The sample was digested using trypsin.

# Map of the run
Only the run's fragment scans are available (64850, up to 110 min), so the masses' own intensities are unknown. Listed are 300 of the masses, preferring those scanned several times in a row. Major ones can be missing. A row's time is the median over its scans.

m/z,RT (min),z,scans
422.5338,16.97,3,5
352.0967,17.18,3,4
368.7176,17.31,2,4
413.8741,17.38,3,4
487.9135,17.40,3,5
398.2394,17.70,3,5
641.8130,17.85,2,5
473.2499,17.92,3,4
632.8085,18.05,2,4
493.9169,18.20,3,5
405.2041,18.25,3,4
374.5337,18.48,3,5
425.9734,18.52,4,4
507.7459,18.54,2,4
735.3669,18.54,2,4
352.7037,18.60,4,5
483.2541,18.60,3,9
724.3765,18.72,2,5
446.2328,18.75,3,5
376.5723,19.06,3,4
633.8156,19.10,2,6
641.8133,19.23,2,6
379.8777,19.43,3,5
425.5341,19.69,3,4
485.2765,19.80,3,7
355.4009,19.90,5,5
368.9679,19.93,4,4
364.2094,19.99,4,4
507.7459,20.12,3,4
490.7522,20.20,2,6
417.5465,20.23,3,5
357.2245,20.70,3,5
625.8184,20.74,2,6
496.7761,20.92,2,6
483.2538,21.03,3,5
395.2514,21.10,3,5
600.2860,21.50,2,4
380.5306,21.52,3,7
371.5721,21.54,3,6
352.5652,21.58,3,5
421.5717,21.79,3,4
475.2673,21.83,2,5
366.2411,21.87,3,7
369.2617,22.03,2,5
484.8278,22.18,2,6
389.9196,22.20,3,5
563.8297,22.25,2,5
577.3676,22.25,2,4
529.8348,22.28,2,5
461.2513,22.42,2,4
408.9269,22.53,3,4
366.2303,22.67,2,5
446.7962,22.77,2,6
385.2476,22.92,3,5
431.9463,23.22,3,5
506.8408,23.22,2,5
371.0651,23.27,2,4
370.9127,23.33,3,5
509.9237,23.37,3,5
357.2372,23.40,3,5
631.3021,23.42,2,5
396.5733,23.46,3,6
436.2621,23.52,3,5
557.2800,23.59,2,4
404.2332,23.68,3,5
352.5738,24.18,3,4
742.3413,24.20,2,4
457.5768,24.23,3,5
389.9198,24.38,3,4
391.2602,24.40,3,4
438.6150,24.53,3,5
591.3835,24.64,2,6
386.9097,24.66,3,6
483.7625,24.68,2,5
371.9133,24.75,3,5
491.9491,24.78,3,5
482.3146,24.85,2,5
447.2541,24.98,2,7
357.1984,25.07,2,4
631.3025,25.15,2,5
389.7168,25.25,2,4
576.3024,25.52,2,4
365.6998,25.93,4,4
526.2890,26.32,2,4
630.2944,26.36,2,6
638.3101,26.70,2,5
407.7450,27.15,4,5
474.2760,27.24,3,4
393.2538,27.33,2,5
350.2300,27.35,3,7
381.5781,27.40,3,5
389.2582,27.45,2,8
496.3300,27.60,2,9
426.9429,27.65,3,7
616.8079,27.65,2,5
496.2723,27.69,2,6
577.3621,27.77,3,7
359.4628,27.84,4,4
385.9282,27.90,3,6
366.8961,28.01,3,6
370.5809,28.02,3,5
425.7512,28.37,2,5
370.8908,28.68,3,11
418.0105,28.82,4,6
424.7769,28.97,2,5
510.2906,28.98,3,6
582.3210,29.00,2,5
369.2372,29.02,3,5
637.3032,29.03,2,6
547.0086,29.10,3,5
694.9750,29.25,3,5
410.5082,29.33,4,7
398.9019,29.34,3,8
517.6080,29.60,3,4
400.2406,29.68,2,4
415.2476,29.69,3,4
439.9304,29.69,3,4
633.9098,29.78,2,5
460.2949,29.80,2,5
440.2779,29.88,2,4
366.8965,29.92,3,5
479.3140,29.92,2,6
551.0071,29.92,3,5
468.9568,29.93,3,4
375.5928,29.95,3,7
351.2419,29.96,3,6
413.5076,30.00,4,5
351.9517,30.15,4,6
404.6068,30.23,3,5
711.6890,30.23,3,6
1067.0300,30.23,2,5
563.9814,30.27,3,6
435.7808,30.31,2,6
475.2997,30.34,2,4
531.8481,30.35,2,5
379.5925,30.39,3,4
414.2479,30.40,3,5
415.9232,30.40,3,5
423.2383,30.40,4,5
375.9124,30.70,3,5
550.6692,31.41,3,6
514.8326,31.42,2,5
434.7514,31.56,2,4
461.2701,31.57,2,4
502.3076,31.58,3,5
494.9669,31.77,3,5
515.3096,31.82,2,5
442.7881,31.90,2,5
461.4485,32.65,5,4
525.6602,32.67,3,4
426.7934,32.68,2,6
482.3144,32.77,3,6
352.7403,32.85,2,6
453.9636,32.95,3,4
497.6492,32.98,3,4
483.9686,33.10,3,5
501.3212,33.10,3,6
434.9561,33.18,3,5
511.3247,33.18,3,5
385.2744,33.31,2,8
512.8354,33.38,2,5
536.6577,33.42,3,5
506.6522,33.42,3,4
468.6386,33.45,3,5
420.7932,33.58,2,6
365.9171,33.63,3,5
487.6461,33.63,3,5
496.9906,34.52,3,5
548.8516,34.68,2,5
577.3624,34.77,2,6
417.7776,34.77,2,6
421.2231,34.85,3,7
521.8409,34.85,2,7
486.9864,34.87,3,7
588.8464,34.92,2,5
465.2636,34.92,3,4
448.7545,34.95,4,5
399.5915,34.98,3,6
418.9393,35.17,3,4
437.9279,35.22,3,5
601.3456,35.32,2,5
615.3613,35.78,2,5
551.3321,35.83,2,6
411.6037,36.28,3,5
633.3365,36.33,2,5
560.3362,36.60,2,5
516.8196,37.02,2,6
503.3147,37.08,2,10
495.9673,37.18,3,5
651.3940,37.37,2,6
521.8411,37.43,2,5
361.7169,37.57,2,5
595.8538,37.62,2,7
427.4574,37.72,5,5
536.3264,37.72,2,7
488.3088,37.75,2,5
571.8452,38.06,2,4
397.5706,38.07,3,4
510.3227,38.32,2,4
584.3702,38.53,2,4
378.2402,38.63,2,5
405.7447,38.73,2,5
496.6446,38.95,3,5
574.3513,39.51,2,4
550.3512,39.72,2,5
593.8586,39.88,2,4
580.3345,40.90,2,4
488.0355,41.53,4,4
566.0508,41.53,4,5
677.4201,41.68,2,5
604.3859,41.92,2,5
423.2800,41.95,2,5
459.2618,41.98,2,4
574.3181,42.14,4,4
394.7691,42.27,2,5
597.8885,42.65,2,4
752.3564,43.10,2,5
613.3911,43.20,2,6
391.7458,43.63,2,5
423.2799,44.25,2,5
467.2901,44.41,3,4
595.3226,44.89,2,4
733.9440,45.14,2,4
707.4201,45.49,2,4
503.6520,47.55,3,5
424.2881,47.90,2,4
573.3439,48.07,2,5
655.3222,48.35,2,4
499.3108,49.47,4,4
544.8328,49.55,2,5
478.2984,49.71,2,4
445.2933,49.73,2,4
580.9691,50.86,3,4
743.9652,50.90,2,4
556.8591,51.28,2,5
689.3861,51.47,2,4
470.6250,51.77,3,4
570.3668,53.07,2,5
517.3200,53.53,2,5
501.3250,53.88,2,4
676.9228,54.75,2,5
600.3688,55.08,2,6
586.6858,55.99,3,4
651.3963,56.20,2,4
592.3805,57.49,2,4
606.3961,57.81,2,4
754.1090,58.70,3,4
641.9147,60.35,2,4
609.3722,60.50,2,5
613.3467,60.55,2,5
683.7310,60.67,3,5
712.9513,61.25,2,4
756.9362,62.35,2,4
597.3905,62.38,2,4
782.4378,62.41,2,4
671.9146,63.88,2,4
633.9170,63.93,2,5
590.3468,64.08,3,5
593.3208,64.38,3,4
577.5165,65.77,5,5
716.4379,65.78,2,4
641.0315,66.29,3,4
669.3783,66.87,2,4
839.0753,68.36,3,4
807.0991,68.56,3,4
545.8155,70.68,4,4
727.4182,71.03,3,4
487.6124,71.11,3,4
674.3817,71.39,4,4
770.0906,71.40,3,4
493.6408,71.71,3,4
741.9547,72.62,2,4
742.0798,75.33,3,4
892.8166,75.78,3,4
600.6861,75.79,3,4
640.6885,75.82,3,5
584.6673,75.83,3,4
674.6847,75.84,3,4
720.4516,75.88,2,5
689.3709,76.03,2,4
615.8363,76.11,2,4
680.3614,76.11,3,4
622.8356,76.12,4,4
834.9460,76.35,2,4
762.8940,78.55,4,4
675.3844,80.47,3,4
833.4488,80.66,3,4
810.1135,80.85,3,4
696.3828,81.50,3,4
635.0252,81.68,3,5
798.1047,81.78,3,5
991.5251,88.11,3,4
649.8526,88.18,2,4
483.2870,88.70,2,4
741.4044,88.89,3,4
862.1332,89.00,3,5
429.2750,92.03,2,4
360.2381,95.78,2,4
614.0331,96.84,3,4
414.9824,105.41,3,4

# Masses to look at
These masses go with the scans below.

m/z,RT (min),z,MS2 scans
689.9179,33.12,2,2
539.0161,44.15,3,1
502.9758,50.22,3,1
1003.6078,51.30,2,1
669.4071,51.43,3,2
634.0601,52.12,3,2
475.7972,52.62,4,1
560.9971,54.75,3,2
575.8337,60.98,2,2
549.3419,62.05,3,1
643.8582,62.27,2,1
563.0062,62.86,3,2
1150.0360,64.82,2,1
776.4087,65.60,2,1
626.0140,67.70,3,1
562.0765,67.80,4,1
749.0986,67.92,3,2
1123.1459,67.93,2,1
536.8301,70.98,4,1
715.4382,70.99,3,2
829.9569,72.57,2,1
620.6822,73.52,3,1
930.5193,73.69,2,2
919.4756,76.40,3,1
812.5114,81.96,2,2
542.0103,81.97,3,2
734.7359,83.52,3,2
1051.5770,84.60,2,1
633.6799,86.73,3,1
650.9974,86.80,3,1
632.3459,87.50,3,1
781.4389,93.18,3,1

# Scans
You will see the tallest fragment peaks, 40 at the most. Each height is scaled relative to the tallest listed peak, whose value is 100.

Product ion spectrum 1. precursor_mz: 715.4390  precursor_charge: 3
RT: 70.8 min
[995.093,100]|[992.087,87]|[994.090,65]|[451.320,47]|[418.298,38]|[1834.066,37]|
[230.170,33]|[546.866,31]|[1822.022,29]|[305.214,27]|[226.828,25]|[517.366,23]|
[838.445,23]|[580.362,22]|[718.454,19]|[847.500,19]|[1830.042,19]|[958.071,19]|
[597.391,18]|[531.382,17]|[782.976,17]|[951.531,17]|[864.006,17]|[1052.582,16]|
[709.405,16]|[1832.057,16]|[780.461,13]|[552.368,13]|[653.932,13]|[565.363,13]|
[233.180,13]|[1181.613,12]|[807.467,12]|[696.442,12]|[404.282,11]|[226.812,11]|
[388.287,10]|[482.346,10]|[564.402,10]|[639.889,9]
Fragment matches: 305.214 is intact tag, 418.298 is b1, 451.320 is y1, 482.346 is b3++, 531.382 is b2, 546.866 is b4++, 580.362 is y2, 597.391 is b5++, 653.932 is b6++, 709.405 is y3, 718.454 is b7++, 782.976 is b8++, 807.467 is y8++, 838.445 is y4, 847.500 is b9++, 864.006 is y9++, 951.531 is y5, 1052.582 is y6, 1181.613 is y7
Proposed sequence: [+304.2071]-LLK[+304.2071]ETLEEEK[+304.2071]
Confidence in the match: near certain, 99%

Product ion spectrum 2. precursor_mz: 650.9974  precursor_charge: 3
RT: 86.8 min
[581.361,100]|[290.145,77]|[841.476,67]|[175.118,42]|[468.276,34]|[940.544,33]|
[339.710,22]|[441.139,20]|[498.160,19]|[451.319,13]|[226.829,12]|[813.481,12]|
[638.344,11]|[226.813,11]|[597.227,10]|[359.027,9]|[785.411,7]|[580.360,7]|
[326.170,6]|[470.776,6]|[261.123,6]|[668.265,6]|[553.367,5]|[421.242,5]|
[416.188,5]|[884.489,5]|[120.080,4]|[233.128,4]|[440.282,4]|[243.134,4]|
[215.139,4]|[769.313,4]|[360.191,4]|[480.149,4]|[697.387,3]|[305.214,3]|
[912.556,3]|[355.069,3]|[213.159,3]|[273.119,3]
Fragment matches: 175.118 is y1, 213.159 is internal VI, 215.139 is internal IE-CO, 233.128 is internal PY-CO, 243.134 is internal IE, 261.123 is internal PY, 273.119 is y2-NH3, 290.145 is y2, 305.214 is intact tag, 360.191 is internal PYV, 440.282 is a1, 441.139 is y3, 468.276 is b1, 480.149 is y4-H2O, 498.160 is y4, 553.367 is a2, 581.361 is b2, 597.227 is y5, 668.265 is y6, 769.313 is y7, 813.481 is a4, 841.476 is b4, 940.544 is b5
Proposed sequence: [+304.2071]-YIPYVIETAVGC[+47.9847]DR
Confidence in the match: very likely, 90%

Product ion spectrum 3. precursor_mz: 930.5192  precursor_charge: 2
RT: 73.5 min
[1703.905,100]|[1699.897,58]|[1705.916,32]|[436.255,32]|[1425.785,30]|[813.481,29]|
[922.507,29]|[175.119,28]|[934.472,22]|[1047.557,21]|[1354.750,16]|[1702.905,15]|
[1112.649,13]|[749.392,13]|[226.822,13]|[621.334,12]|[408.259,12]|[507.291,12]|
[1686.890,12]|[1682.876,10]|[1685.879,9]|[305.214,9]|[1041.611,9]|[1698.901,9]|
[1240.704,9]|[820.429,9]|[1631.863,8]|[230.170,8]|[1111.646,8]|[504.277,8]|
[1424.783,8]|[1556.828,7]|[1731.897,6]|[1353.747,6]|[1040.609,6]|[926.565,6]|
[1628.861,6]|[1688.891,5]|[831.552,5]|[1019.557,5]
Fragment matches: 175.119 is y1, 305.214 is intact tag, 408.259 is a1, 436.255 is b1, 504.277 is y4, 507.291 is b2, 621.334 is b3, 749.392 is b4, 813.481 is y7, 820.429 is b5, 926.565 is y8, 934.472 is b6, 1019.557 is a7, 1040.609 is y9, 1047.557 is b7, 1111.646 is y10, 1353.747 is y12, 1424.783 is y13
Proposed sequence: [+304.2071]-MANQANIPVITLDR
Confidence in the match: near certain, 99%

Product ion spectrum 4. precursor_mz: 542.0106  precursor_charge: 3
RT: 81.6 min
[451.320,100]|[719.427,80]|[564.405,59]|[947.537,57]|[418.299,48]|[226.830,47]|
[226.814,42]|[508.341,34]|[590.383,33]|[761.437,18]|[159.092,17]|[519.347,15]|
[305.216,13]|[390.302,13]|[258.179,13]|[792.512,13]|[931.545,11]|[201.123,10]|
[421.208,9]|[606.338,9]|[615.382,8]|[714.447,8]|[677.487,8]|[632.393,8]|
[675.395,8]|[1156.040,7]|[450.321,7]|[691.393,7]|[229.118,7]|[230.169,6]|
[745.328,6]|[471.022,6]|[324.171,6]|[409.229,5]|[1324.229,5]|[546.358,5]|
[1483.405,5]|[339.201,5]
Fragment matches: 201.123 is internal ID-CO, 229.118 is internal ID, 305.216 is intact tag, 390.302 is a1, 418.299 is b1, 451.320 is y1, 519.347 is b2, 564.405 is y2, 590.383 is b3, 677.487 is y3, 719.427 is b4, 792.512 is y4, 947.537 is b6
Proposed sequence: [+304.2071]-ITAEIDIIK[+304.2071]
Confidence in the match: near certain, 99%

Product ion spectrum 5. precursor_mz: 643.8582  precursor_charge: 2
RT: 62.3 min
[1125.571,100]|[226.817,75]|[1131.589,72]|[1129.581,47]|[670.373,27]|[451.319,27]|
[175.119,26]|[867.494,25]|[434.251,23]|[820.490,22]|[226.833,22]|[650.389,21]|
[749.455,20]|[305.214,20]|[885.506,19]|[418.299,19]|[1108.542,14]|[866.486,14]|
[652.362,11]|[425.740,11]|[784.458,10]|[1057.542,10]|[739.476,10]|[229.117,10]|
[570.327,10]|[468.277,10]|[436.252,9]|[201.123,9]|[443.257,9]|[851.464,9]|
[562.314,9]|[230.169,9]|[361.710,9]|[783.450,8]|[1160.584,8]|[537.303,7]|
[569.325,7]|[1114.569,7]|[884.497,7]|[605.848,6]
Fragment matches: 175.119 is y1, 305.214 is intact tag, 436.252 is b1, 537.303 is b2, 650.389 is b3, 749.455 is b4, 820.490 is b5, 851.464 is y7
Proposed sequence: [+304.2071]-MTLVAYER
Confidence in the match: very likely, 90%

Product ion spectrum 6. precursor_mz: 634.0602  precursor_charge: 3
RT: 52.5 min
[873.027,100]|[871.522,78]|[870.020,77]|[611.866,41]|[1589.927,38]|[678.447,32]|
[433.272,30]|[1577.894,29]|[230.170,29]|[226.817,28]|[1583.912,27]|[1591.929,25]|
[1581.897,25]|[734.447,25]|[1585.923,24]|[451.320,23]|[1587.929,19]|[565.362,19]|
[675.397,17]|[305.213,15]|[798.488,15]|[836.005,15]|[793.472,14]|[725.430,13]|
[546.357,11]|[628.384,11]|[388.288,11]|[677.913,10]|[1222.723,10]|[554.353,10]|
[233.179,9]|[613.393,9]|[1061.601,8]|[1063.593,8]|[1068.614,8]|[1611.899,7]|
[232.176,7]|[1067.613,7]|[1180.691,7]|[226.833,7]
Fragment matches: 305.213 is intact tag, 433.272 is b1, 451.320 is y1, 546.357 is b2, 554.353 is b4++, 565.362 is y2, 611.866 is b5++, 613.393 is y5++, 628.384 is prec-NH3+++, 675.397 is b3, 677.913 is y6++, 678.447 is y3, 725.430 is b7++, 734.447 is y7++, 793.472 is y4, 1222.723 is b5
Proposed sequence: [+304.2071]-QIEK[+304.2071]DLNK[+304.2071]
Confidence in the match: near certain, 99%

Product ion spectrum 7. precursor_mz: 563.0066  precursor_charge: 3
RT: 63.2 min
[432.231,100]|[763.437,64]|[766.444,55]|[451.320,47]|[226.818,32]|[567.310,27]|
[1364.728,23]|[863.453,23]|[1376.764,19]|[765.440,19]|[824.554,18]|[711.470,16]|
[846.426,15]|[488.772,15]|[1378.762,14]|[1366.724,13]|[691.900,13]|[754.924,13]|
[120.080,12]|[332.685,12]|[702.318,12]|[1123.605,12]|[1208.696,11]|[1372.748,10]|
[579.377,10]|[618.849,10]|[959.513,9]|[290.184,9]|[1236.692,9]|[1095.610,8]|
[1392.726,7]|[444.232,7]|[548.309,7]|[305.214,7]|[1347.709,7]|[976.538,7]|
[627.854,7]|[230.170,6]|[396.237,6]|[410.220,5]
Fragment matches: 120.080 is imm(F), 305.214 is intact tag, 432.231 is b5++, 451.320 is y1, 488.772 is b6++, 618.849 is b8++, 711.470 is y3, 824.554 is y4, 846.426 is b5-NH3, 863.453 is b5, 959.513 is b6-NH3, 976.538 is b6, 1095.610 is a7, 1123.605 is b7, 1208.696 is a8, 1236.692 is b8
Proposed sequence: [+304.2071]-REGTDLFLK[+304.2071]
Confidence in the match: very likely, 95%

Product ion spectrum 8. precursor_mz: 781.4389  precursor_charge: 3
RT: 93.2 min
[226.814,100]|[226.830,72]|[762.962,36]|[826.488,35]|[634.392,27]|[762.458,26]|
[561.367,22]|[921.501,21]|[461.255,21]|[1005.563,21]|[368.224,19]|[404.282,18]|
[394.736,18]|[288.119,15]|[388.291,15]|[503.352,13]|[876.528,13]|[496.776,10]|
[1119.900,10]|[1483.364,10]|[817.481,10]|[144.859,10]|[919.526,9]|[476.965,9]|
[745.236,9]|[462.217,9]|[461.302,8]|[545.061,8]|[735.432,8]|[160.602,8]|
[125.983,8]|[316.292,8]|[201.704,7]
Fragment matches: 288.119 is internal TAD, 404.282 is b1, 503.352 is b2, 634.392 is b3, 735.432 is b4, 762.458 is b9++, 762.962 is b9++ isotope, 817.481 is b10-H2O++, 826.488 is b10++, 921.501 is b6
Proposed sequence: [+304.2071]-VVMTADAVK[+304.2071]QVEEMLA
Confidence in the match: very likely, 90%

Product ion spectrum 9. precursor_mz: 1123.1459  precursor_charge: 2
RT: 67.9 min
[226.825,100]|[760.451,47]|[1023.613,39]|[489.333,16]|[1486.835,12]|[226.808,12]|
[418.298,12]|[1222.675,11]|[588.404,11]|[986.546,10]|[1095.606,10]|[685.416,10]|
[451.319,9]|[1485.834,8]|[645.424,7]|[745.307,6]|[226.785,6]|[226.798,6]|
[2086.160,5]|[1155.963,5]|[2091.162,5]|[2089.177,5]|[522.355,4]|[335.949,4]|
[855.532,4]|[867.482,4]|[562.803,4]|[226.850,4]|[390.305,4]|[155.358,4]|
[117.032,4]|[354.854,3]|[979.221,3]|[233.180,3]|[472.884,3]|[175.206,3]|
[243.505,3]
Fragment matches: 390.305 is a1, 418.298 is b1, 451.319 is y1, 489.333 is b2, 522.355 is y2, 588.404 is b3, 645.424 is b4, 685.416 is y3, 760.451 is b5, 855.532 is y5, 986.546 is b7, 1023.613 is y7, 1222.675 is b9, 1485.834 is y11, 1486.835 is y11 isotope
Proposed sequence: [+304.2071]-LAVGDPEHVPAGIYAK[+304.2071]
Confidence in the match: near certain, 99%

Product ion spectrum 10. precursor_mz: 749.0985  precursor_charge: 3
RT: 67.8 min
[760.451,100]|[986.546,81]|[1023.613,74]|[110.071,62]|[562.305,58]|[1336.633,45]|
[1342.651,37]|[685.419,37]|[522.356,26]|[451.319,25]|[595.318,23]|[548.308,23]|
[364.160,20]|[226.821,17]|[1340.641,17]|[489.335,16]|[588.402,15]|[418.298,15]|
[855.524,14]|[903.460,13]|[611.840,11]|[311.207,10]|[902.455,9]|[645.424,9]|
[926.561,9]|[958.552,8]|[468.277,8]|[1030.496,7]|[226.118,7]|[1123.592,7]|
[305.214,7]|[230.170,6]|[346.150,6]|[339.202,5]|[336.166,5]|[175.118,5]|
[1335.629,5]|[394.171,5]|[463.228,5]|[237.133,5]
Same neutral mass as scan 9, at another charge and at about the same time. The peaks in common include scan 9's b4, b5, b7, y1, y2, y3, y5 and y7.
Fragment matches: 110.071 is imm(H), 226.118 is internal PAG, 237.133 is internal HV, 305.214 is intact tag, 339.202 is internal PAGI, 346.150 is internal PEH-H2O, 364.160 is internal PEH, 418.298 is b1, 451.319 is y1, 463.228 is internal PEHV, 489.335 is b2, 522.356 is y2, 562.305 is b8++, 588.402 is b3, 611.840 is b9++, 645.424 is b4, 685.419 is y3, 760.451 is b5, 855.524 is y5, 926.561 is y6, 958.552 is a7, 986.546 is b7, 1023.613 is y7
Proposed sequence: [+304.2071]-LAVGDPEHVPAGIYAK[+304.2071]
Confidence in the match: near certain, 99%

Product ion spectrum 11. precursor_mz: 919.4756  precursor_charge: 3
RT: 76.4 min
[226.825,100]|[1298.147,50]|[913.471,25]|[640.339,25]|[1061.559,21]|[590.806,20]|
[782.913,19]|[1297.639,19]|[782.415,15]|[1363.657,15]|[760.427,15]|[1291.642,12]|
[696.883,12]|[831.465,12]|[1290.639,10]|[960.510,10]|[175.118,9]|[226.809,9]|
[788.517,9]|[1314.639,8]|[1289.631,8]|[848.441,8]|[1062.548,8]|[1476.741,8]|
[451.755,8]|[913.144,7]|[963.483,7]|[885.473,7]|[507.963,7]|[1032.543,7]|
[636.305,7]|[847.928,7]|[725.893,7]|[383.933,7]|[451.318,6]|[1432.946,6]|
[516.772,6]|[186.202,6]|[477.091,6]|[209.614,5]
Fragment matches: 175.118 is y1, 451.755 is b6++, 516.772 is b7-NH3++, 590.806 is b8++, 640.339 is b9++, 696.883 is b10++, 760.427 is y7, 782.415 is b12++, 782.913 is b12++ isotope, 831.465 is y8, 847.928 is b13++, 885.473 is b6-NH3, 913.144 is prec-H2O+++, 913.471 is prec-NH3+++, 960.510 is y9, 1032.543 is b7-NH3, 1061.559 is y10, 1363.657 is y13, 1476.741 is y14
Proposed sequence: [+304.2071]-SGARPEFMVIGNMTEAQATTLAR isolated at M+1
Confidence in the match: near certain, 99%

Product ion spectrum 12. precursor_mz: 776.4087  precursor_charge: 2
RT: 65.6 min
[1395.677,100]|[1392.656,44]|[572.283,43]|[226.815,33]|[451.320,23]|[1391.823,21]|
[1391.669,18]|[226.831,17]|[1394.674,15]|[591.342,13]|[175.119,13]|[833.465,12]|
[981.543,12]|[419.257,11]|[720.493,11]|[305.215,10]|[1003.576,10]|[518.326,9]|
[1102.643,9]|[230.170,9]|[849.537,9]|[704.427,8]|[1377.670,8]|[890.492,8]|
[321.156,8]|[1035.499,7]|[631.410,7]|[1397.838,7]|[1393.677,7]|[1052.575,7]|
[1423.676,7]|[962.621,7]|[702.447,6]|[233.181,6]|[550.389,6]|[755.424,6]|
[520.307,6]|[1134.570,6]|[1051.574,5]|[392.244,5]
Fragment matches: 175.119 is y1, 305.215 is intact tag, 321.156 is y2-NH3, 419.257 is b1, 518.326 is b2, 572.283 is y4, 631.410 is b3, 702.447 is b4, 1051.574 is b7
Proposed sequence: [+304.2071]-NVLAYDAYYR
Confidence in the match: near certain, 99%
Looks chimeric with: [+304.2071]-SQAIEGLVK[+304.2071] (2+), giving 451.320 is y1, 520.307 is b2, 550.389 is y2, 591.342 is b3, 704.427 is b4, 720.493 is y4, 833.465 is b5, 849.537 is y5, 890.492 is b6, 962.621 is y6, 1003.576 is b7, 1102.643 is b8

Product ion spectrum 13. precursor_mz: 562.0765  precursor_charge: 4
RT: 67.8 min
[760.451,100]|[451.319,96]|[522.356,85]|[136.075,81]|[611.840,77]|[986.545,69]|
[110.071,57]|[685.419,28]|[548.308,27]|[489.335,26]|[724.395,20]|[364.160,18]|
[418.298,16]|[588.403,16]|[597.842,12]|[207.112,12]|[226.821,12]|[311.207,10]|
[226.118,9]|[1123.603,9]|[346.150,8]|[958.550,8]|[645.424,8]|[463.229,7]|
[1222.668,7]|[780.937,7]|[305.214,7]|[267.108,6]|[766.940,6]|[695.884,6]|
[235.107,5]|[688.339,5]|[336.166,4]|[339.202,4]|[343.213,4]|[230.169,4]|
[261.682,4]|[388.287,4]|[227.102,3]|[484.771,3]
The same neutral mass as scan 9, at another charge and at about the same time. The peaks in common include that scan's b3, b4, b5, b7, b9, y1, y2 and y3.
Fragment matches: 110.071 is imm(H), 136.075 is imm(Y), 207.112 is internal YA-CO, 226.118 is internal PAG, 227.102 is internal PE, 235.107 is internal YA, 261.682 is y2++, 267.108 is internal EH, 305.214 is intact tag, 339.202 is internal PAGI, 343.213 is y3++, 346.150 is internal PEH-H2O, 364.160 is internal PEH, 418.298 is b1, 451.319 is y1, 463.229 is internal PEHV, 489.335 is b2, 522.356 is y2, 588.403 is b3, 611.840 is b9++, 645.424 is b4, 685.419 is y3, 695.884 is b11++, 724.395 is b12++, 760.451 is b5, 780.937 is b13++, 958.550 is a7, 986.545 is b7, 1123.603 is b8, 1222.668 is b9
Proposed sequence: [+304.2071]-LAVGDPEHVPAGIYAK[+304.2071]
Confidence in the match: near certain, 99%

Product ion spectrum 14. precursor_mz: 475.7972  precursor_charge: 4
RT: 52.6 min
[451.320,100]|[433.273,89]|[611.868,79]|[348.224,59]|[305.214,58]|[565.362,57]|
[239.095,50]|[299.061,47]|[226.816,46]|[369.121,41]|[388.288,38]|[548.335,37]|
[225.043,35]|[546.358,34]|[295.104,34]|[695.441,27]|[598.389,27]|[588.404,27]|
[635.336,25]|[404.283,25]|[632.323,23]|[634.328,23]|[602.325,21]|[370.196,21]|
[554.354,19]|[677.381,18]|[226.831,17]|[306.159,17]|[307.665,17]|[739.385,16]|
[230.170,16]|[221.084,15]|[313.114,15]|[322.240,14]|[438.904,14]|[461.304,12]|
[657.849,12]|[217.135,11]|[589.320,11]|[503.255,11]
Same neutral mass as scan 6, at another charge and at about the same time. Recurring here: that scan's b1, b2, b4++, b5++, y1 and y2.
Fragment matches: 305.214 is intact tag, 433.273 is b1, 451.320 is y1, 546.358 is b2, 548.335 is y2-NH3, 554.354 is b4++, 565.362 is y2, 611.868 is b5++, 677.381 is internal EK[+304.2071]D
Proposed sequence: [+304.2071]-QIEK[+304.2071]DLNK[+304.2071]
Confidence in the match: near certain, 99%

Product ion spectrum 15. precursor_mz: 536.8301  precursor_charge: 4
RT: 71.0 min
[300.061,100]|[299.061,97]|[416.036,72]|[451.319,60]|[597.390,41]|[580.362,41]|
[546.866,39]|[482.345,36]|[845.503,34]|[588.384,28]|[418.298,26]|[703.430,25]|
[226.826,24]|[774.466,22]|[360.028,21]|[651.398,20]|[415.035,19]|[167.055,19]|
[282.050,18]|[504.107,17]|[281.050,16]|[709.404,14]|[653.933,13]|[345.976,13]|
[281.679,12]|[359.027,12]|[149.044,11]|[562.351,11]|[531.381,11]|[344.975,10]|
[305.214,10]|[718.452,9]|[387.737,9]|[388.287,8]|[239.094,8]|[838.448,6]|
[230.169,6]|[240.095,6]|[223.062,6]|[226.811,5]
Same neutral mass as scan 1, in a different charge state and at about the same time. Recurring here: scan 1's b4++, b5++, b6++, b7++, y1, y2, y3 and y4.
Fragment matches: 281.679 is y2-H2O++, 305.214 is intact tag, 418.298 is b1, 451.319 is y1, 482.345 is b3++, 531.381 is b2, 546.866 is b4++, 562.351 is y2-H2O, 580.362 is y2, 588.384 is b5-H2O++, 597.390 is b5++, 653.933 is b6++, 709.404 is y3, 718.452 is b7++, 774.466 is b8-NH3++, 838.448 is y4
Proposed sequence: [+304.2071]-LLK[+304.2071]ETLEEEK[+304.2071]
Confidence in the match: near certain, 99%

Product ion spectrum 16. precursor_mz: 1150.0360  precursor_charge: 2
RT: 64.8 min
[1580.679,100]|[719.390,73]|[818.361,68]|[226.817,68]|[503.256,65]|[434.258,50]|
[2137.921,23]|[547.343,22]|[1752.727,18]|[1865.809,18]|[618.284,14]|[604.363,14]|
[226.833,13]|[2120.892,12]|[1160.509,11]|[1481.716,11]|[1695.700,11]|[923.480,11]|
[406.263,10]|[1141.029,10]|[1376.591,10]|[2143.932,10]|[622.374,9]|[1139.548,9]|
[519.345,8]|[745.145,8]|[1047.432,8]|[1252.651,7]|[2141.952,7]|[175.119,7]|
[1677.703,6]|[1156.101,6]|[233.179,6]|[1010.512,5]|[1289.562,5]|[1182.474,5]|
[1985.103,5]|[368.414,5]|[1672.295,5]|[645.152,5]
Fragment matches: 175.119 is y1, 406.263 is a1, 434.258 is b1, 503.256 is y4, 519.345 is a2, 547.343 is b2, 604.363 is b3, 618.284 is y5, 719.390 is b4, 818.361 is y7, 923.480 is b6, 1010.512 is b7, 1047.432 is y9, 1139.548 is b8, 1141.029 is prec-H2O++, 1160.509 is y10, 1252.651 is b9, 1289.562 is y11, 1376.591 is y12, 1481.716 is b11, 1580.679 is y14, 1677.703 is y15-H2O, 1695.700 is y15, 1752.727 is y16, 1865.809 is y17
Proposed sequence: [+304.2071]-EIGN[+0.9840]GFSELNDAEDQAER
Confidence in the match: near certain, 99%

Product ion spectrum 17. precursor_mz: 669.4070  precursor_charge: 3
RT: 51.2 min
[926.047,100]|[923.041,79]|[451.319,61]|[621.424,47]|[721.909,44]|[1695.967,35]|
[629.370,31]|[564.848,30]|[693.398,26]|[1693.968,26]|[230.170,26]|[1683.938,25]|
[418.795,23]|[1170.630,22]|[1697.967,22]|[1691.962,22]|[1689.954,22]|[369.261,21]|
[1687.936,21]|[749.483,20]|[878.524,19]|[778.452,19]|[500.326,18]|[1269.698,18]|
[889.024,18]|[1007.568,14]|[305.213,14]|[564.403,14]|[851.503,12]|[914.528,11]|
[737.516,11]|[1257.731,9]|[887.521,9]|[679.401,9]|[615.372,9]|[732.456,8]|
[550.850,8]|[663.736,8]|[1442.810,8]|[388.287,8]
Fragment matches: 305.213 is intact tag, 369.261 is b1++, 418.795 is b2++, 451.319 is y1, 500.326 is b3++, 564.403 is y2, 564.848 is b4++, 621.424 is y3, 629.370 is b5++, 663.736 is prec-NH3+++, 693.398 is b6++, 721.909 is b7++, 732.456 is y4-NH3, 737.516 is b1, 749.483 is y4, 778.452 is b8++, 878.524 is y5, 1007.568 is y6, 1170.630 is y7, 1257.731 is b5, 1269.698 is y8, 1442.810 is b7
Proposed sequence: [+304.2071]-K[+304.2071]VYEEQGIK[+304.2071]
Confidence in the match: near certain, 99%

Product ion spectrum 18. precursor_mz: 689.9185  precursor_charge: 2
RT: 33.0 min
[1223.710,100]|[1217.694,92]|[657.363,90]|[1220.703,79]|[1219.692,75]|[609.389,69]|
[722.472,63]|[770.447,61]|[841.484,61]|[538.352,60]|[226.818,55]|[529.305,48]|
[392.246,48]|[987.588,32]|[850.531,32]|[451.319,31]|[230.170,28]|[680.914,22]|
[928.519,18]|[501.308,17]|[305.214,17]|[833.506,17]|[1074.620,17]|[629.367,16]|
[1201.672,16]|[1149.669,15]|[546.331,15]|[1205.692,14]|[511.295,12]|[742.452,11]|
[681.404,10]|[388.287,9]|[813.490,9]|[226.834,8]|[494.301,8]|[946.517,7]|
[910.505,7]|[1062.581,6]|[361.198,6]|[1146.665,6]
Fragment matches: 305.214 is intact tag, 392.246 is b1, 451.319 is y1, 494.301 is y6++, 501.308 is a2, 511.295 is b2-H2O, 529.305 is b2, 538.352 is y2, 609.389 is y3, 629.367 is a3, 657.363 is b3, 680.914 is prec-H2O++, 681.404 is prec-NH3++, 722.472 is y4, 742.452 is a4, 770.447 is b4, 813.490 is a5, 833.506 is y5-NH3, 841.484 is b5, 850.531 is y5, 910.505 is b6-H2O, 928.519 is b6, 987.588 is y6
Proposed sequence: [+304.2071]-SHQLASK[+304.2071]
Confidence in the match: near certain, 99%

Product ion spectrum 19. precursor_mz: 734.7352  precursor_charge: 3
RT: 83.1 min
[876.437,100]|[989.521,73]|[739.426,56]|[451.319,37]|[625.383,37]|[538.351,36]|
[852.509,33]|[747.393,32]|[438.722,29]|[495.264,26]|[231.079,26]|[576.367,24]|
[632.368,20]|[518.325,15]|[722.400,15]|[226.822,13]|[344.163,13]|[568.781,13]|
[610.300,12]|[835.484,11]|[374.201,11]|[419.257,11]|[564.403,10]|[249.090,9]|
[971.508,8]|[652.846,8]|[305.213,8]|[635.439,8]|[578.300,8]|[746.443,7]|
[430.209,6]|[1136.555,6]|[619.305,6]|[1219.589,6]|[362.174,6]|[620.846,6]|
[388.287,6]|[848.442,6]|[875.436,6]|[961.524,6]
Fragment matches: 231.079 is internal M[+15.9949]T-H2O, 249.090 is internal M[+15.9949]T, 305.213 is intact tag, 344.163 is internal LM[+15.9949]T-H2O, 362.174 is internal LM[+15.9949]T, 419.257 is b1, 451.319 is y1, 518.325 is b2, 538.351 is y2, 625.383 is y3, 632.368 is b3, 722.400 is y4-NH3, 739.426 is y4, 747.393 is b4, 835.484 is y5-NH3, 848.442 is a5, 852.509 is y5, 876.437 is b5, 961.524 is a6, 971.508 is b6-H2O, 989.521 is b6, 1136.555 is b7, 1219.589 is b8-H2O
Proposed sequence: [+304.2071]-NVNDELM[+15.9949]TLLNSSK[+304.2071]
Confidence in the match: near certain, 99%

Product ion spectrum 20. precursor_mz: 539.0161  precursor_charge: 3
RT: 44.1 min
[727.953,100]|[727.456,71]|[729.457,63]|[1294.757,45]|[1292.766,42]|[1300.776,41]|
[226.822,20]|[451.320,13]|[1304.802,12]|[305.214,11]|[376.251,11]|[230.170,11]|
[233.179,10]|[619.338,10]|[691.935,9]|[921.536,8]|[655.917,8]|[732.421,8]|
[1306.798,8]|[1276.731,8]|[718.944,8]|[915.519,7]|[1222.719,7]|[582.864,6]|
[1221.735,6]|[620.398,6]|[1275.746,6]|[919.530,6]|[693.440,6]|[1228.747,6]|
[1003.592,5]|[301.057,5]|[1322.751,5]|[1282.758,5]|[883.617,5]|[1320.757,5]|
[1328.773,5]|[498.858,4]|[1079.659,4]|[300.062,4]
Fragment matches: 305.214 is intact tag, 376.251 is b1, 451.320 is y1, 582.864 is b6++, 620.398 is y6++, 732.421 is b5, 883.617 is y2
Proposed sequence: [+304.2071]-ALEGGK[+304.2071]K[+304.2071]
Confidence in the match: very likely, 85%

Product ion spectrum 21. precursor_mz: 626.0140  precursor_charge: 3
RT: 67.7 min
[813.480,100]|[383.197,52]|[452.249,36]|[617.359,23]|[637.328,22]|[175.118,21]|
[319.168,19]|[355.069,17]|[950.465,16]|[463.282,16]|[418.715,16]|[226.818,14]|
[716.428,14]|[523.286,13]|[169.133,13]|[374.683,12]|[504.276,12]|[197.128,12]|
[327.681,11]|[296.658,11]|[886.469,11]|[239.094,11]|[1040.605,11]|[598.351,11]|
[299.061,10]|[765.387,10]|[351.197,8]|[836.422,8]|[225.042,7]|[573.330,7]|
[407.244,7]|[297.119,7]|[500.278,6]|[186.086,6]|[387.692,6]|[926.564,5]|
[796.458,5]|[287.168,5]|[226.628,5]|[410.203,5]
Relative to scan 3, the neutral mass is about 16.00 Da heavier. Recurring here: scan 3's y1, y4, y7, y8 and y9. Shifted by that mass: that scan's b1 to 452.249, b2 to 523.286, b3 to 637.328, b4 to 765.387, b5 to 836.422.
Fragment matches: 169.133 is internal PV-CO, 175.118 is y1, 186.086 is internal AN, 197.128 is internal PV, 407.244 is y7++, 452.249 is b1, 504.276 is y4, 523.286 is b2, 573.330 is b3-CH4SO, 617.359 is y5, 637.328 is b3, 716.428 is y6, 765.387 is b4, 796.458 is y7-NH3, 813.480 is y7, 836.422 is b5, 886.469 is b6-CH4SO, 926.564 is y8, 950.465 is b6, 1040.605 is y9
Proposed sequence: [+304.2071]-M[+15.9949]ANQANIPVITLDR
Confidence in the match: near certain, 99%

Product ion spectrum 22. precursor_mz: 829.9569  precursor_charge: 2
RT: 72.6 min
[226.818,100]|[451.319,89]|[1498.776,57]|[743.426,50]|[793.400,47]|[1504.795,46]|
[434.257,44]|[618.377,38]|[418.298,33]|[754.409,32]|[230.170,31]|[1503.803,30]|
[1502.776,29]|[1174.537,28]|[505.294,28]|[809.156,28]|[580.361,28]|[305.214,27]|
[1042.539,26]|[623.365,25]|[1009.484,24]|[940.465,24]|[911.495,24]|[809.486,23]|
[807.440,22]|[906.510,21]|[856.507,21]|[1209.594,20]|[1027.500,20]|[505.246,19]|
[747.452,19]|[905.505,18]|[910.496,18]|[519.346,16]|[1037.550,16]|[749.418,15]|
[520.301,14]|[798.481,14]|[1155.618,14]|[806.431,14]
Fragment matches: 305.214 is intact tag, 434.257 is b1, 451.319 is y1, 505.294 is b2, 618.377 is b3, 623.365 is y3, 749.418 is b4, 754.409 is y4, 806.431 is b5, 905.505 is b6, 906.510 is b6 isotope, 910.496 is y6
Proposed sequence: [+304.2071]-EALMGVMGDK[+304.2071]
Confidence in the match: near certain, 99%

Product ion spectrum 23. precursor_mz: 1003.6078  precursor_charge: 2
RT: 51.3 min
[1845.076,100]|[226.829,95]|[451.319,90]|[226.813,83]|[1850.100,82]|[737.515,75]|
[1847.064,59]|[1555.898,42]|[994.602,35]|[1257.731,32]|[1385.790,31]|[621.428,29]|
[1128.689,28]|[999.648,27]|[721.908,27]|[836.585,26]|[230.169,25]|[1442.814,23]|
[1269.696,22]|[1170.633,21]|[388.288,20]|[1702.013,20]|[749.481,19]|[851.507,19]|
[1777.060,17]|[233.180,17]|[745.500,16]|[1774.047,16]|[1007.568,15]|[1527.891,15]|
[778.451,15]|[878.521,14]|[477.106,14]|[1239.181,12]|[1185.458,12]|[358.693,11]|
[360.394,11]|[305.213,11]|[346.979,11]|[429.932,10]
Same neutral mass as scan 17, in a different charge state and at about the same time. Recurring here: scan 17's b8++, y1, y3, y4, y5, y6, y7 and y8.
Fragment matches: 305.213 is intact tag, 451.319 is y1, 621.428 is y3, 721.908 is b7++, 737.515 is b1, 749.481 is y4, 778.451 is b8++, 836.585 is b2, 878.521 is y5, 994.602 is prec-H2O++, 999.648 is b3, 1007.568 is y6, 1128.689 is b4, 1170.633 is y7, 1257.731 is b5, 1269.696 is y8, 1385.790 is b6, 1442.814 is b7, 1527.891 is a8, 1555.898 is b8
Proposed sequence: [+304.2071]-K[+304.2071]VYEEQGIK[+304.2071]
Confidence in the match: near certain, 99%

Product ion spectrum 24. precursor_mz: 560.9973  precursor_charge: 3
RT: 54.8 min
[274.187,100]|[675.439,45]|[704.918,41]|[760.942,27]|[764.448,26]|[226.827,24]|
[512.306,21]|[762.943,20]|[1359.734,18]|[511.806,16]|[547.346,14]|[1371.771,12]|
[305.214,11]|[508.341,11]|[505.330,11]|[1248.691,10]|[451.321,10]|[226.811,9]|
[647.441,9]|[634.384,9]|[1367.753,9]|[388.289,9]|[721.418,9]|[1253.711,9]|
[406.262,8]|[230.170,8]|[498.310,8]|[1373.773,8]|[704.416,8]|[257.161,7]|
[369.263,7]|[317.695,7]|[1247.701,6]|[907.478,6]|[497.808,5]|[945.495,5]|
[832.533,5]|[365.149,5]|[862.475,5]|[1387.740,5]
Fragment matches: 305.214 is intact tag, 317.695 is y4++, 406.262 is b1, 451.321 is y1, 505.330 is b2, 508.341 is y2, 634.384 is y4, 647.441 is a4, 675.439 is b4, 721.418 is y5, 907.478 is y7
Proposed sequence: [+304.2071]-TVGLVGESGS[-18.0106]GK[+304.2071]
Confidence in the match: likely, 80%
Runners-up: [+304.2071]-TVGLVGES[-18.0106]GSGK[+304.2071], long shot, 5%
The doubt is over which residue is modified.

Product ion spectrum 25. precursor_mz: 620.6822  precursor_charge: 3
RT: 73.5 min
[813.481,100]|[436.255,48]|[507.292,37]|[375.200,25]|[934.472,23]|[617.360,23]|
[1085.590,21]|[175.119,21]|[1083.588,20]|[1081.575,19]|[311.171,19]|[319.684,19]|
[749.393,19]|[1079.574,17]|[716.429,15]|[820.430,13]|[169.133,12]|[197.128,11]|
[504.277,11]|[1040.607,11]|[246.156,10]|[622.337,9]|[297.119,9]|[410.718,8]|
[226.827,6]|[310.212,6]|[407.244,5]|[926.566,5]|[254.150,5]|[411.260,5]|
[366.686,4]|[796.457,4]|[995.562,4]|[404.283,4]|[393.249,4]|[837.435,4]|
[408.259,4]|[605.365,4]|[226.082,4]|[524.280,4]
Same neutral mass as scan 3, in a different charge state and at about the same time. Recurring here: scan 3's b4, b5, b6, y1, y4, y7, y8 and y9.
Fragment matches: 169.133 is internal PV-CO, 175.119 is y1, 197.128 is internal PV, 310.212 is internal IPV, 407.244 is y7++, 408.259 is a1, 411.260 is internal PVIT, 436.255 is b1, 504.277 is y4, 507.292 is b2, 617.360 is y5, 716.429 is y6, 749.393 is b4, 796.457 is y7-NH3, 813.481 is y7, 820.430 is b5, 926.566 is y8, 934.472 is b6, 1040.607 is y9
Proposed sequence: [+304.2071]-MANQANIPVITLDR
Confidence in the match: near certain, 99%

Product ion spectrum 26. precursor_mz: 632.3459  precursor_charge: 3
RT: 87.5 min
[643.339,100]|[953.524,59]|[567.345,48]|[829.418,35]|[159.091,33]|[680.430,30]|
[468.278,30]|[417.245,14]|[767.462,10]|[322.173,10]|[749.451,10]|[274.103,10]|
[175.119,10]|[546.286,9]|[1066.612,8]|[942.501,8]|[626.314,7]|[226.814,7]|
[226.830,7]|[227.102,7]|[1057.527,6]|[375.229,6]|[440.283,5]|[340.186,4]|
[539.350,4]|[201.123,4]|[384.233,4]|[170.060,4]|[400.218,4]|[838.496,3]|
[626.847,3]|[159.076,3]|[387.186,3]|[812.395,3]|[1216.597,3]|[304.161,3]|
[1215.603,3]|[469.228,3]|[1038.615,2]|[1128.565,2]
Fragment matches: 159.076 is internal SA, 159.091 is imm(W), 175.119 is y1, 201.123 is internal LS, 227.102 is internal PE, 274.103 is internal SAD, 304.161 is y2, 322.173 is y5++, 340.186 is internal PEL, 387.186 is internal LSAD, 400.218 is y3-NH3, 417.245 is y3, 440.283 is a1, 468.278 is b1, 469.228 is internal PELE, 539.350 is a2, 546.286 is y4, 567.345 is b2, 626.314 is y5-NH3, 643.339 is y5, 680.430 is b3, 749.451 is b4-H2O, 767.462 is b4, 812.395 is y6-NH3, 829.418 is y6, 838.496 is b5, 942.501 is y7, 953.524 is b6, 1038.615 is a7, 1057.527 is y8, 1066.612 is b7, 1128.565 is y9, 1215.603 is y10, 1216.597 is y10 isotope
Proposed sequence: [+304.2071]-YVLSADIWPELER
Confidence in the match: near certain, 99%

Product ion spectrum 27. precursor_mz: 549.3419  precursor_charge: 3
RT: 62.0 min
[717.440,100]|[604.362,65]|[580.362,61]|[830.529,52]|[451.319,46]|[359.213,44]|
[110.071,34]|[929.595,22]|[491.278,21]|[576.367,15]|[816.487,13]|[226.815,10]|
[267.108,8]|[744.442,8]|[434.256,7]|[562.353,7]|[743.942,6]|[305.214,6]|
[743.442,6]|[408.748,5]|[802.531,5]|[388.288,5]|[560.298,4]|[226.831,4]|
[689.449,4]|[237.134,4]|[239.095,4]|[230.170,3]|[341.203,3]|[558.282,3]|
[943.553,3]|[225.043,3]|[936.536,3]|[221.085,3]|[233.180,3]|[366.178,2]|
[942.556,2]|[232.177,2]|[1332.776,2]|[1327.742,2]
Fragment matches: 110.071 is imm(H), 237.134 is internal VH, 267.108 is internal HE, 305.214 is intact tag, 359.213 is y3++, 366.178 is internal VHE, 408.748 is y4++, 434.256 is b1, 451.319 is y1, 491.278 is b2, 562.353 is y2-H2O, 576.367 is a3, 580.362 is y2, 604.362 is b3, 689.449 is a4, 717.440 is b4, 802.531 is a5, 816.487 is y4, 830.529 is b5, 929.595 is b6
Proposed sequence: [+304.2071]-EGILLVHEK[+304.2071]
Confidence in the match: near certain, 99%

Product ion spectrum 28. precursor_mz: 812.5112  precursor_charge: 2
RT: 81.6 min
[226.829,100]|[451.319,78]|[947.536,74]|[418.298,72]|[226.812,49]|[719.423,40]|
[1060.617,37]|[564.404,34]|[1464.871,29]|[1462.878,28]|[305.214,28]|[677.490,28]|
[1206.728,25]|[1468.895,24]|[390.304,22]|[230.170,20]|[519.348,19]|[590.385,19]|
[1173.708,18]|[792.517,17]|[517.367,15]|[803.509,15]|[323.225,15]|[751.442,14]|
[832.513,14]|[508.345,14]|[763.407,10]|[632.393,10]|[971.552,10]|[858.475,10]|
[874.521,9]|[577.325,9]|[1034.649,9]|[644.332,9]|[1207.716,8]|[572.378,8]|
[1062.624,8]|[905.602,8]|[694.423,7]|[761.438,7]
Same neutral mass as scan 4, in a different charge state and at about the same time. Shared peaks include that scan's b2, b3, b4, b6, y1, y2, y3 and y4.
Fragment matches: 305.214 is intact tag, 390.304 is a1, 418.298 is b1, 451.319 is y1, 519.348 is b2, 564.404 is y2, 572.378 is b3-H2O, 590.385 is b3, 677.490 is y3, 719.423 is b4, 792.517 is y4, 803.509 is prec-H2O++, 832.513 is b5, 905.602 is y5, 947.536 is b6, 1034.649 is y6, 1060.617 is b7, 1173.708 is b8, 1206.728 is y8
Proposed sequence: [+304.2071]-ITAEIDIIK[+304.2071]
Confidence in the match: near certain, 99%

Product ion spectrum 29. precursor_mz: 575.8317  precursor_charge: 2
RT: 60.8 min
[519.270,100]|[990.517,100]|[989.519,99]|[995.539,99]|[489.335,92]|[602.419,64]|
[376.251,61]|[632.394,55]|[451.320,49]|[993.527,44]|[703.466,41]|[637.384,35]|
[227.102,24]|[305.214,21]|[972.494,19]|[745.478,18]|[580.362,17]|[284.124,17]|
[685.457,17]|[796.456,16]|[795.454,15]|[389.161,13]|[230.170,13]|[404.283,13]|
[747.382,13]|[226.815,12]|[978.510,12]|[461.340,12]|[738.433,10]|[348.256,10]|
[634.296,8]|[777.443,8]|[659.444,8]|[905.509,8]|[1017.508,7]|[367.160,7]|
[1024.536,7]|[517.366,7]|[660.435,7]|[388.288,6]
Fragment matches: 305.214 is intact tag, 389.161 is y3-NH3, 404.283 is b1, 517.366 is b2, 519.270 is y4, 632.394 is b3, 634.296 is y5, 745.478 is b4, 747.382 is y6, 905.509 is b5
Proposed sequence: [+304.2071]-VLDIC[+57.0215]AR
Confidence in the match: near certain, 99%

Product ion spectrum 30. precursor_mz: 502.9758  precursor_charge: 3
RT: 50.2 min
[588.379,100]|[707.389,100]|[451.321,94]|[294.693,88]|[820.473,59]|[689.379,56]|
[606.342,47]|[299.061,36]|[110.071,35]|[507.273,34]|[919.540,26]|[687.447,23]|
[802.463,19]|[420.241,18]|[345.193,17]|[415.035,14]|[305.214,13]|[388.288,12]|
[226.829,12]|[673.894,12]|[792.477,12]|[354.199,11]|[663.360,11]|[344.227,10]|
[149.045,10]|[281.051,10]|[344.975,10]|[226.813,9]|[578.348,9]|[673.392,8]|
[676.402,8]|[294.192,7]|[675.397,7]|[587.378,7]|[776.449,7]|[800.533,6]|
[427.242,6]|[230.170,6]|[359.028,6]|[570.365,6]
Fragment matches: 110.071 is imm(H), 294.693 is y2++, 305.214 is intact tag, 344.227 is y3++, 420.241 is b1, 451.321 is y1, 507.273 is b2, 570.365 is y2-H2O, 578.348 is a3, 588.379 is y2, 606.342 is b3, 687.447 is y3, 689.379 is b4-H2O, 707.389 is b4, 792.477 is a5, 800.533 is y4, 802.463 is b5-H2O, 820.473 is b5, 919.540 is b6
Proposed sequence: [+304.2071]-DSVTLVHK[+304.2071]
Confidence in the match: near certain, 99%

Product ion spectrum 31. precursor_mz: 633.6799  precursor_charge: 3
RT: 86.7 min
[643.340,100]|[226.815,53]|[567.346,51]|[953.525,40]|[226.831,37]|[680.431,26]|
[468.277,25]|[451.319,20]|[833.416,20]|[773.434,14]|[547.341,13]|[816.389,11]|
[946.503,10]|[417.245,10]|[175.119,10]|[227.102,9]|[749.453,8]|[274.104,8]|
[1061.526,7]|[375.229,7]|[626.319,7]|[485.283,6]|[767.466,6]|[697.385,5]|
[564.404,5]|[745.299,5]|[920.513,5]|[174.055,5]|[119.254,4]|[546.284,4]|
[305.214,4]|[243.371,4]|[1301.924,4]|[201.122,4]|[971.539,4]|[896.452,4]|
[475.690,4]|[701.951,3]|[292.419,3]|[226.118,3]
Relative to scan 26, this peptide measures about 4.00 Da heavier. Shared peaks include that scan's b2, b3, b4, b6, y1, y3, y4 and y5. Shifted by that mass: scan 26's y6 to 833.416, y7 to 946.503, y8 to 1061.526.
Fragment matches: 175.119 is y1, 201.122 is internal LS, 227.102 is internal PE, 274.104 is internal SAD, 305.214 is intact tag, 417.245 is y3, 468.277 is b1, 546.284 is y4, 567.346 is b2, 626.319 is y5-NH3, 643.340 is y5, 680.431 is b3, 749.453 is b4-H2O, 767.466 is b4, 816.389 is y6-NH3, 833.416 is y6, 946.503 is y7, 953.525 is b6, 1061.526 is y8
Proposed sequence: [+304.2071]-YVLSADIW[+3.9949]PELER
Confidence in the match: very likely, 90%

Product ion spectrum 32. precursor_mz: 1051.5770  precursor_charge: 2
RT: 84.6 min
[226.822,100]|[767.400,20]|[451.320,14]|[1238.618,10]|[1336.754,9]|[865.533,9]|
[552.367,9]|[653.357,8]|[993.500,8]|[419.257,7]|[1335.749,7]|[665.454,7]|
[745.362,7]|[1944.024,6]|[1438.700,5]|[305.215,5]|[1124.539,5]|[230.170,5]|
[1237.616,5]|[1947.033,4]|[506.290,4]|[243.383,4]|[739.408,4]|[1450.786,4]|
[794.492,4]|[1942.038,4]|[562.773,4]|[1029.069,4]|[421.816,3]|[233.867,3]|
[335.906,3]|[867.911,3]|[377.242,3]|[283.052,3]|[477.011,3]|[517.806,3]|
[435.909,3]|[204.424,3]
Fragment matches: 305.215 is intact tag, 419.257 is b1, 451.320 is y1, 506.290 is b2, 552.367 is y2, 653.357 is b3, 665.454 is y3, 739.408 is a4, 767.400 is b4, 794.492 is y4, 865.533 is y5, 993.500 is b6, 1124.539 is b7, 1237.616 is b8, 1335.749 is y9, 1336.754 is y9 isotope
Proposed sequence: [+304.2071]-NSFNPEMIAELTK[+304.2071]
Confidence in the match: near certain, 99%

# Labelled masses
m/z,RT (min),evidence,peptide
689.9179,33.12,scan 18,[+304.2071]-SHQLASK[+304.2071]
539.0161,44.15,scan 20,[+304.2071]-ALEGGK[+304.2071]K[+304.2071]
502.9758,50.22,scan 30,[+304.2071]-DSVTLVHK[+304.2071]
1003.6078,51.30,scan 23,[+304.2071]-K[+304.2071]VYEEQGIK[+304.2071]
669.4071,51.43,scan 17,[+304.2071]-K[+304.2071]VYEEQGIK[+304.2071]
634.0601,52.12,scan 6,[+304.2071]-QIEK[+304.2071]DLNK[+304.2071]
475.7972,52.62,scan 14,[+304.2071]-QIEK[+304.2071]DLNK[+304.2071]
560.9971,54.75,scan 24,[+304.2071]-TVGLVGESGS[-18.0106]GK[+304.2071] (site uncertain)
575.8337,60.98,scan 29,[+304.2071]-VLDIC[+57.0215]AR
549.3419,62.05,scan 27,[+304.2071]-EGILLVHEK[+304.2071]
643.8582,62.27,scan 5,[+304.2071]-MTLVAYER
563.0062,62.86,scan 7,[+304.2071]-REGTDLFLK[+304.2071]
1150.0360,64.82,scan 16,[+304.2071]-EIGN[+0.9840]GFSELNDAEDQAER
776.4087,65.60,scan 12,[+304.2071]-NVLAYDAYYR
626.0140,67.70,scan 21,[+304.2071]-M[+15.9949]ANQANIPVITLDR
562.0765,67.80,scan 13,[+304.2071]-LAVGDPEHVPAGIYAK[+304.2071]
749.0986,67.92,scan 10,[+304.2071]-LAVGDPEHVPAGIYAK[+304.2071]
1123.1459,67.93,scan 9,[+304.2071]-LAVGDPEHVPAGIYAK[+304.2071]
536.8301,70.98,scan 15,[+304.2071]-LLK[+304.2071]ETLEEEK[+304.2071]
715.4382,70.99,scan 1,[+304.2071]-LLK[+304.2071]ETLEEEK[+304.2071]
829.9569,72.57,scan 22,[+304.2071]-EALMGVMGDK[+304.2071]
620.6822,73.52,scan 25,[+304.2071]-MANQANIPVITLDR
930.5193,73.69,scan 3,[+304.2071]-MANQANIPVITLDR
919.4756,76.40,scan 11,[+304.2071]-SGARPEFMVIGNMTEAQATTLAR isolated at M+1
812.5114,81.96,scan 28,[+304.2071]-ITAEIDIIK[+304.2071]
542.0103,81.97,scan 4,[+304.2071]-ITAEIDIIK[+304.2071]
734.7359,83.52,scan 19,[+304.2071]-NVNDELM[+15.9949]TLLNSSK[+304.2071]
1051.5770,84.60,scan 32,[+304.2071]-NSFNPEMIAELTK[+304.2071]
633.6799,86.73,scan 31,[+304.2071]-YVLSADIW[+3.9949]PELER
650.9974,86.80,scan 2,[+304.2071]-YIPYVIETAVGC[+47.9847]DR
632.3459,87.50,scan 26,[+304.2071]-YVLSADIWPELER
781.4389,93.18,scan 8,[+304.2071]-VVMTADAVK[+304.2071]QVEEMLA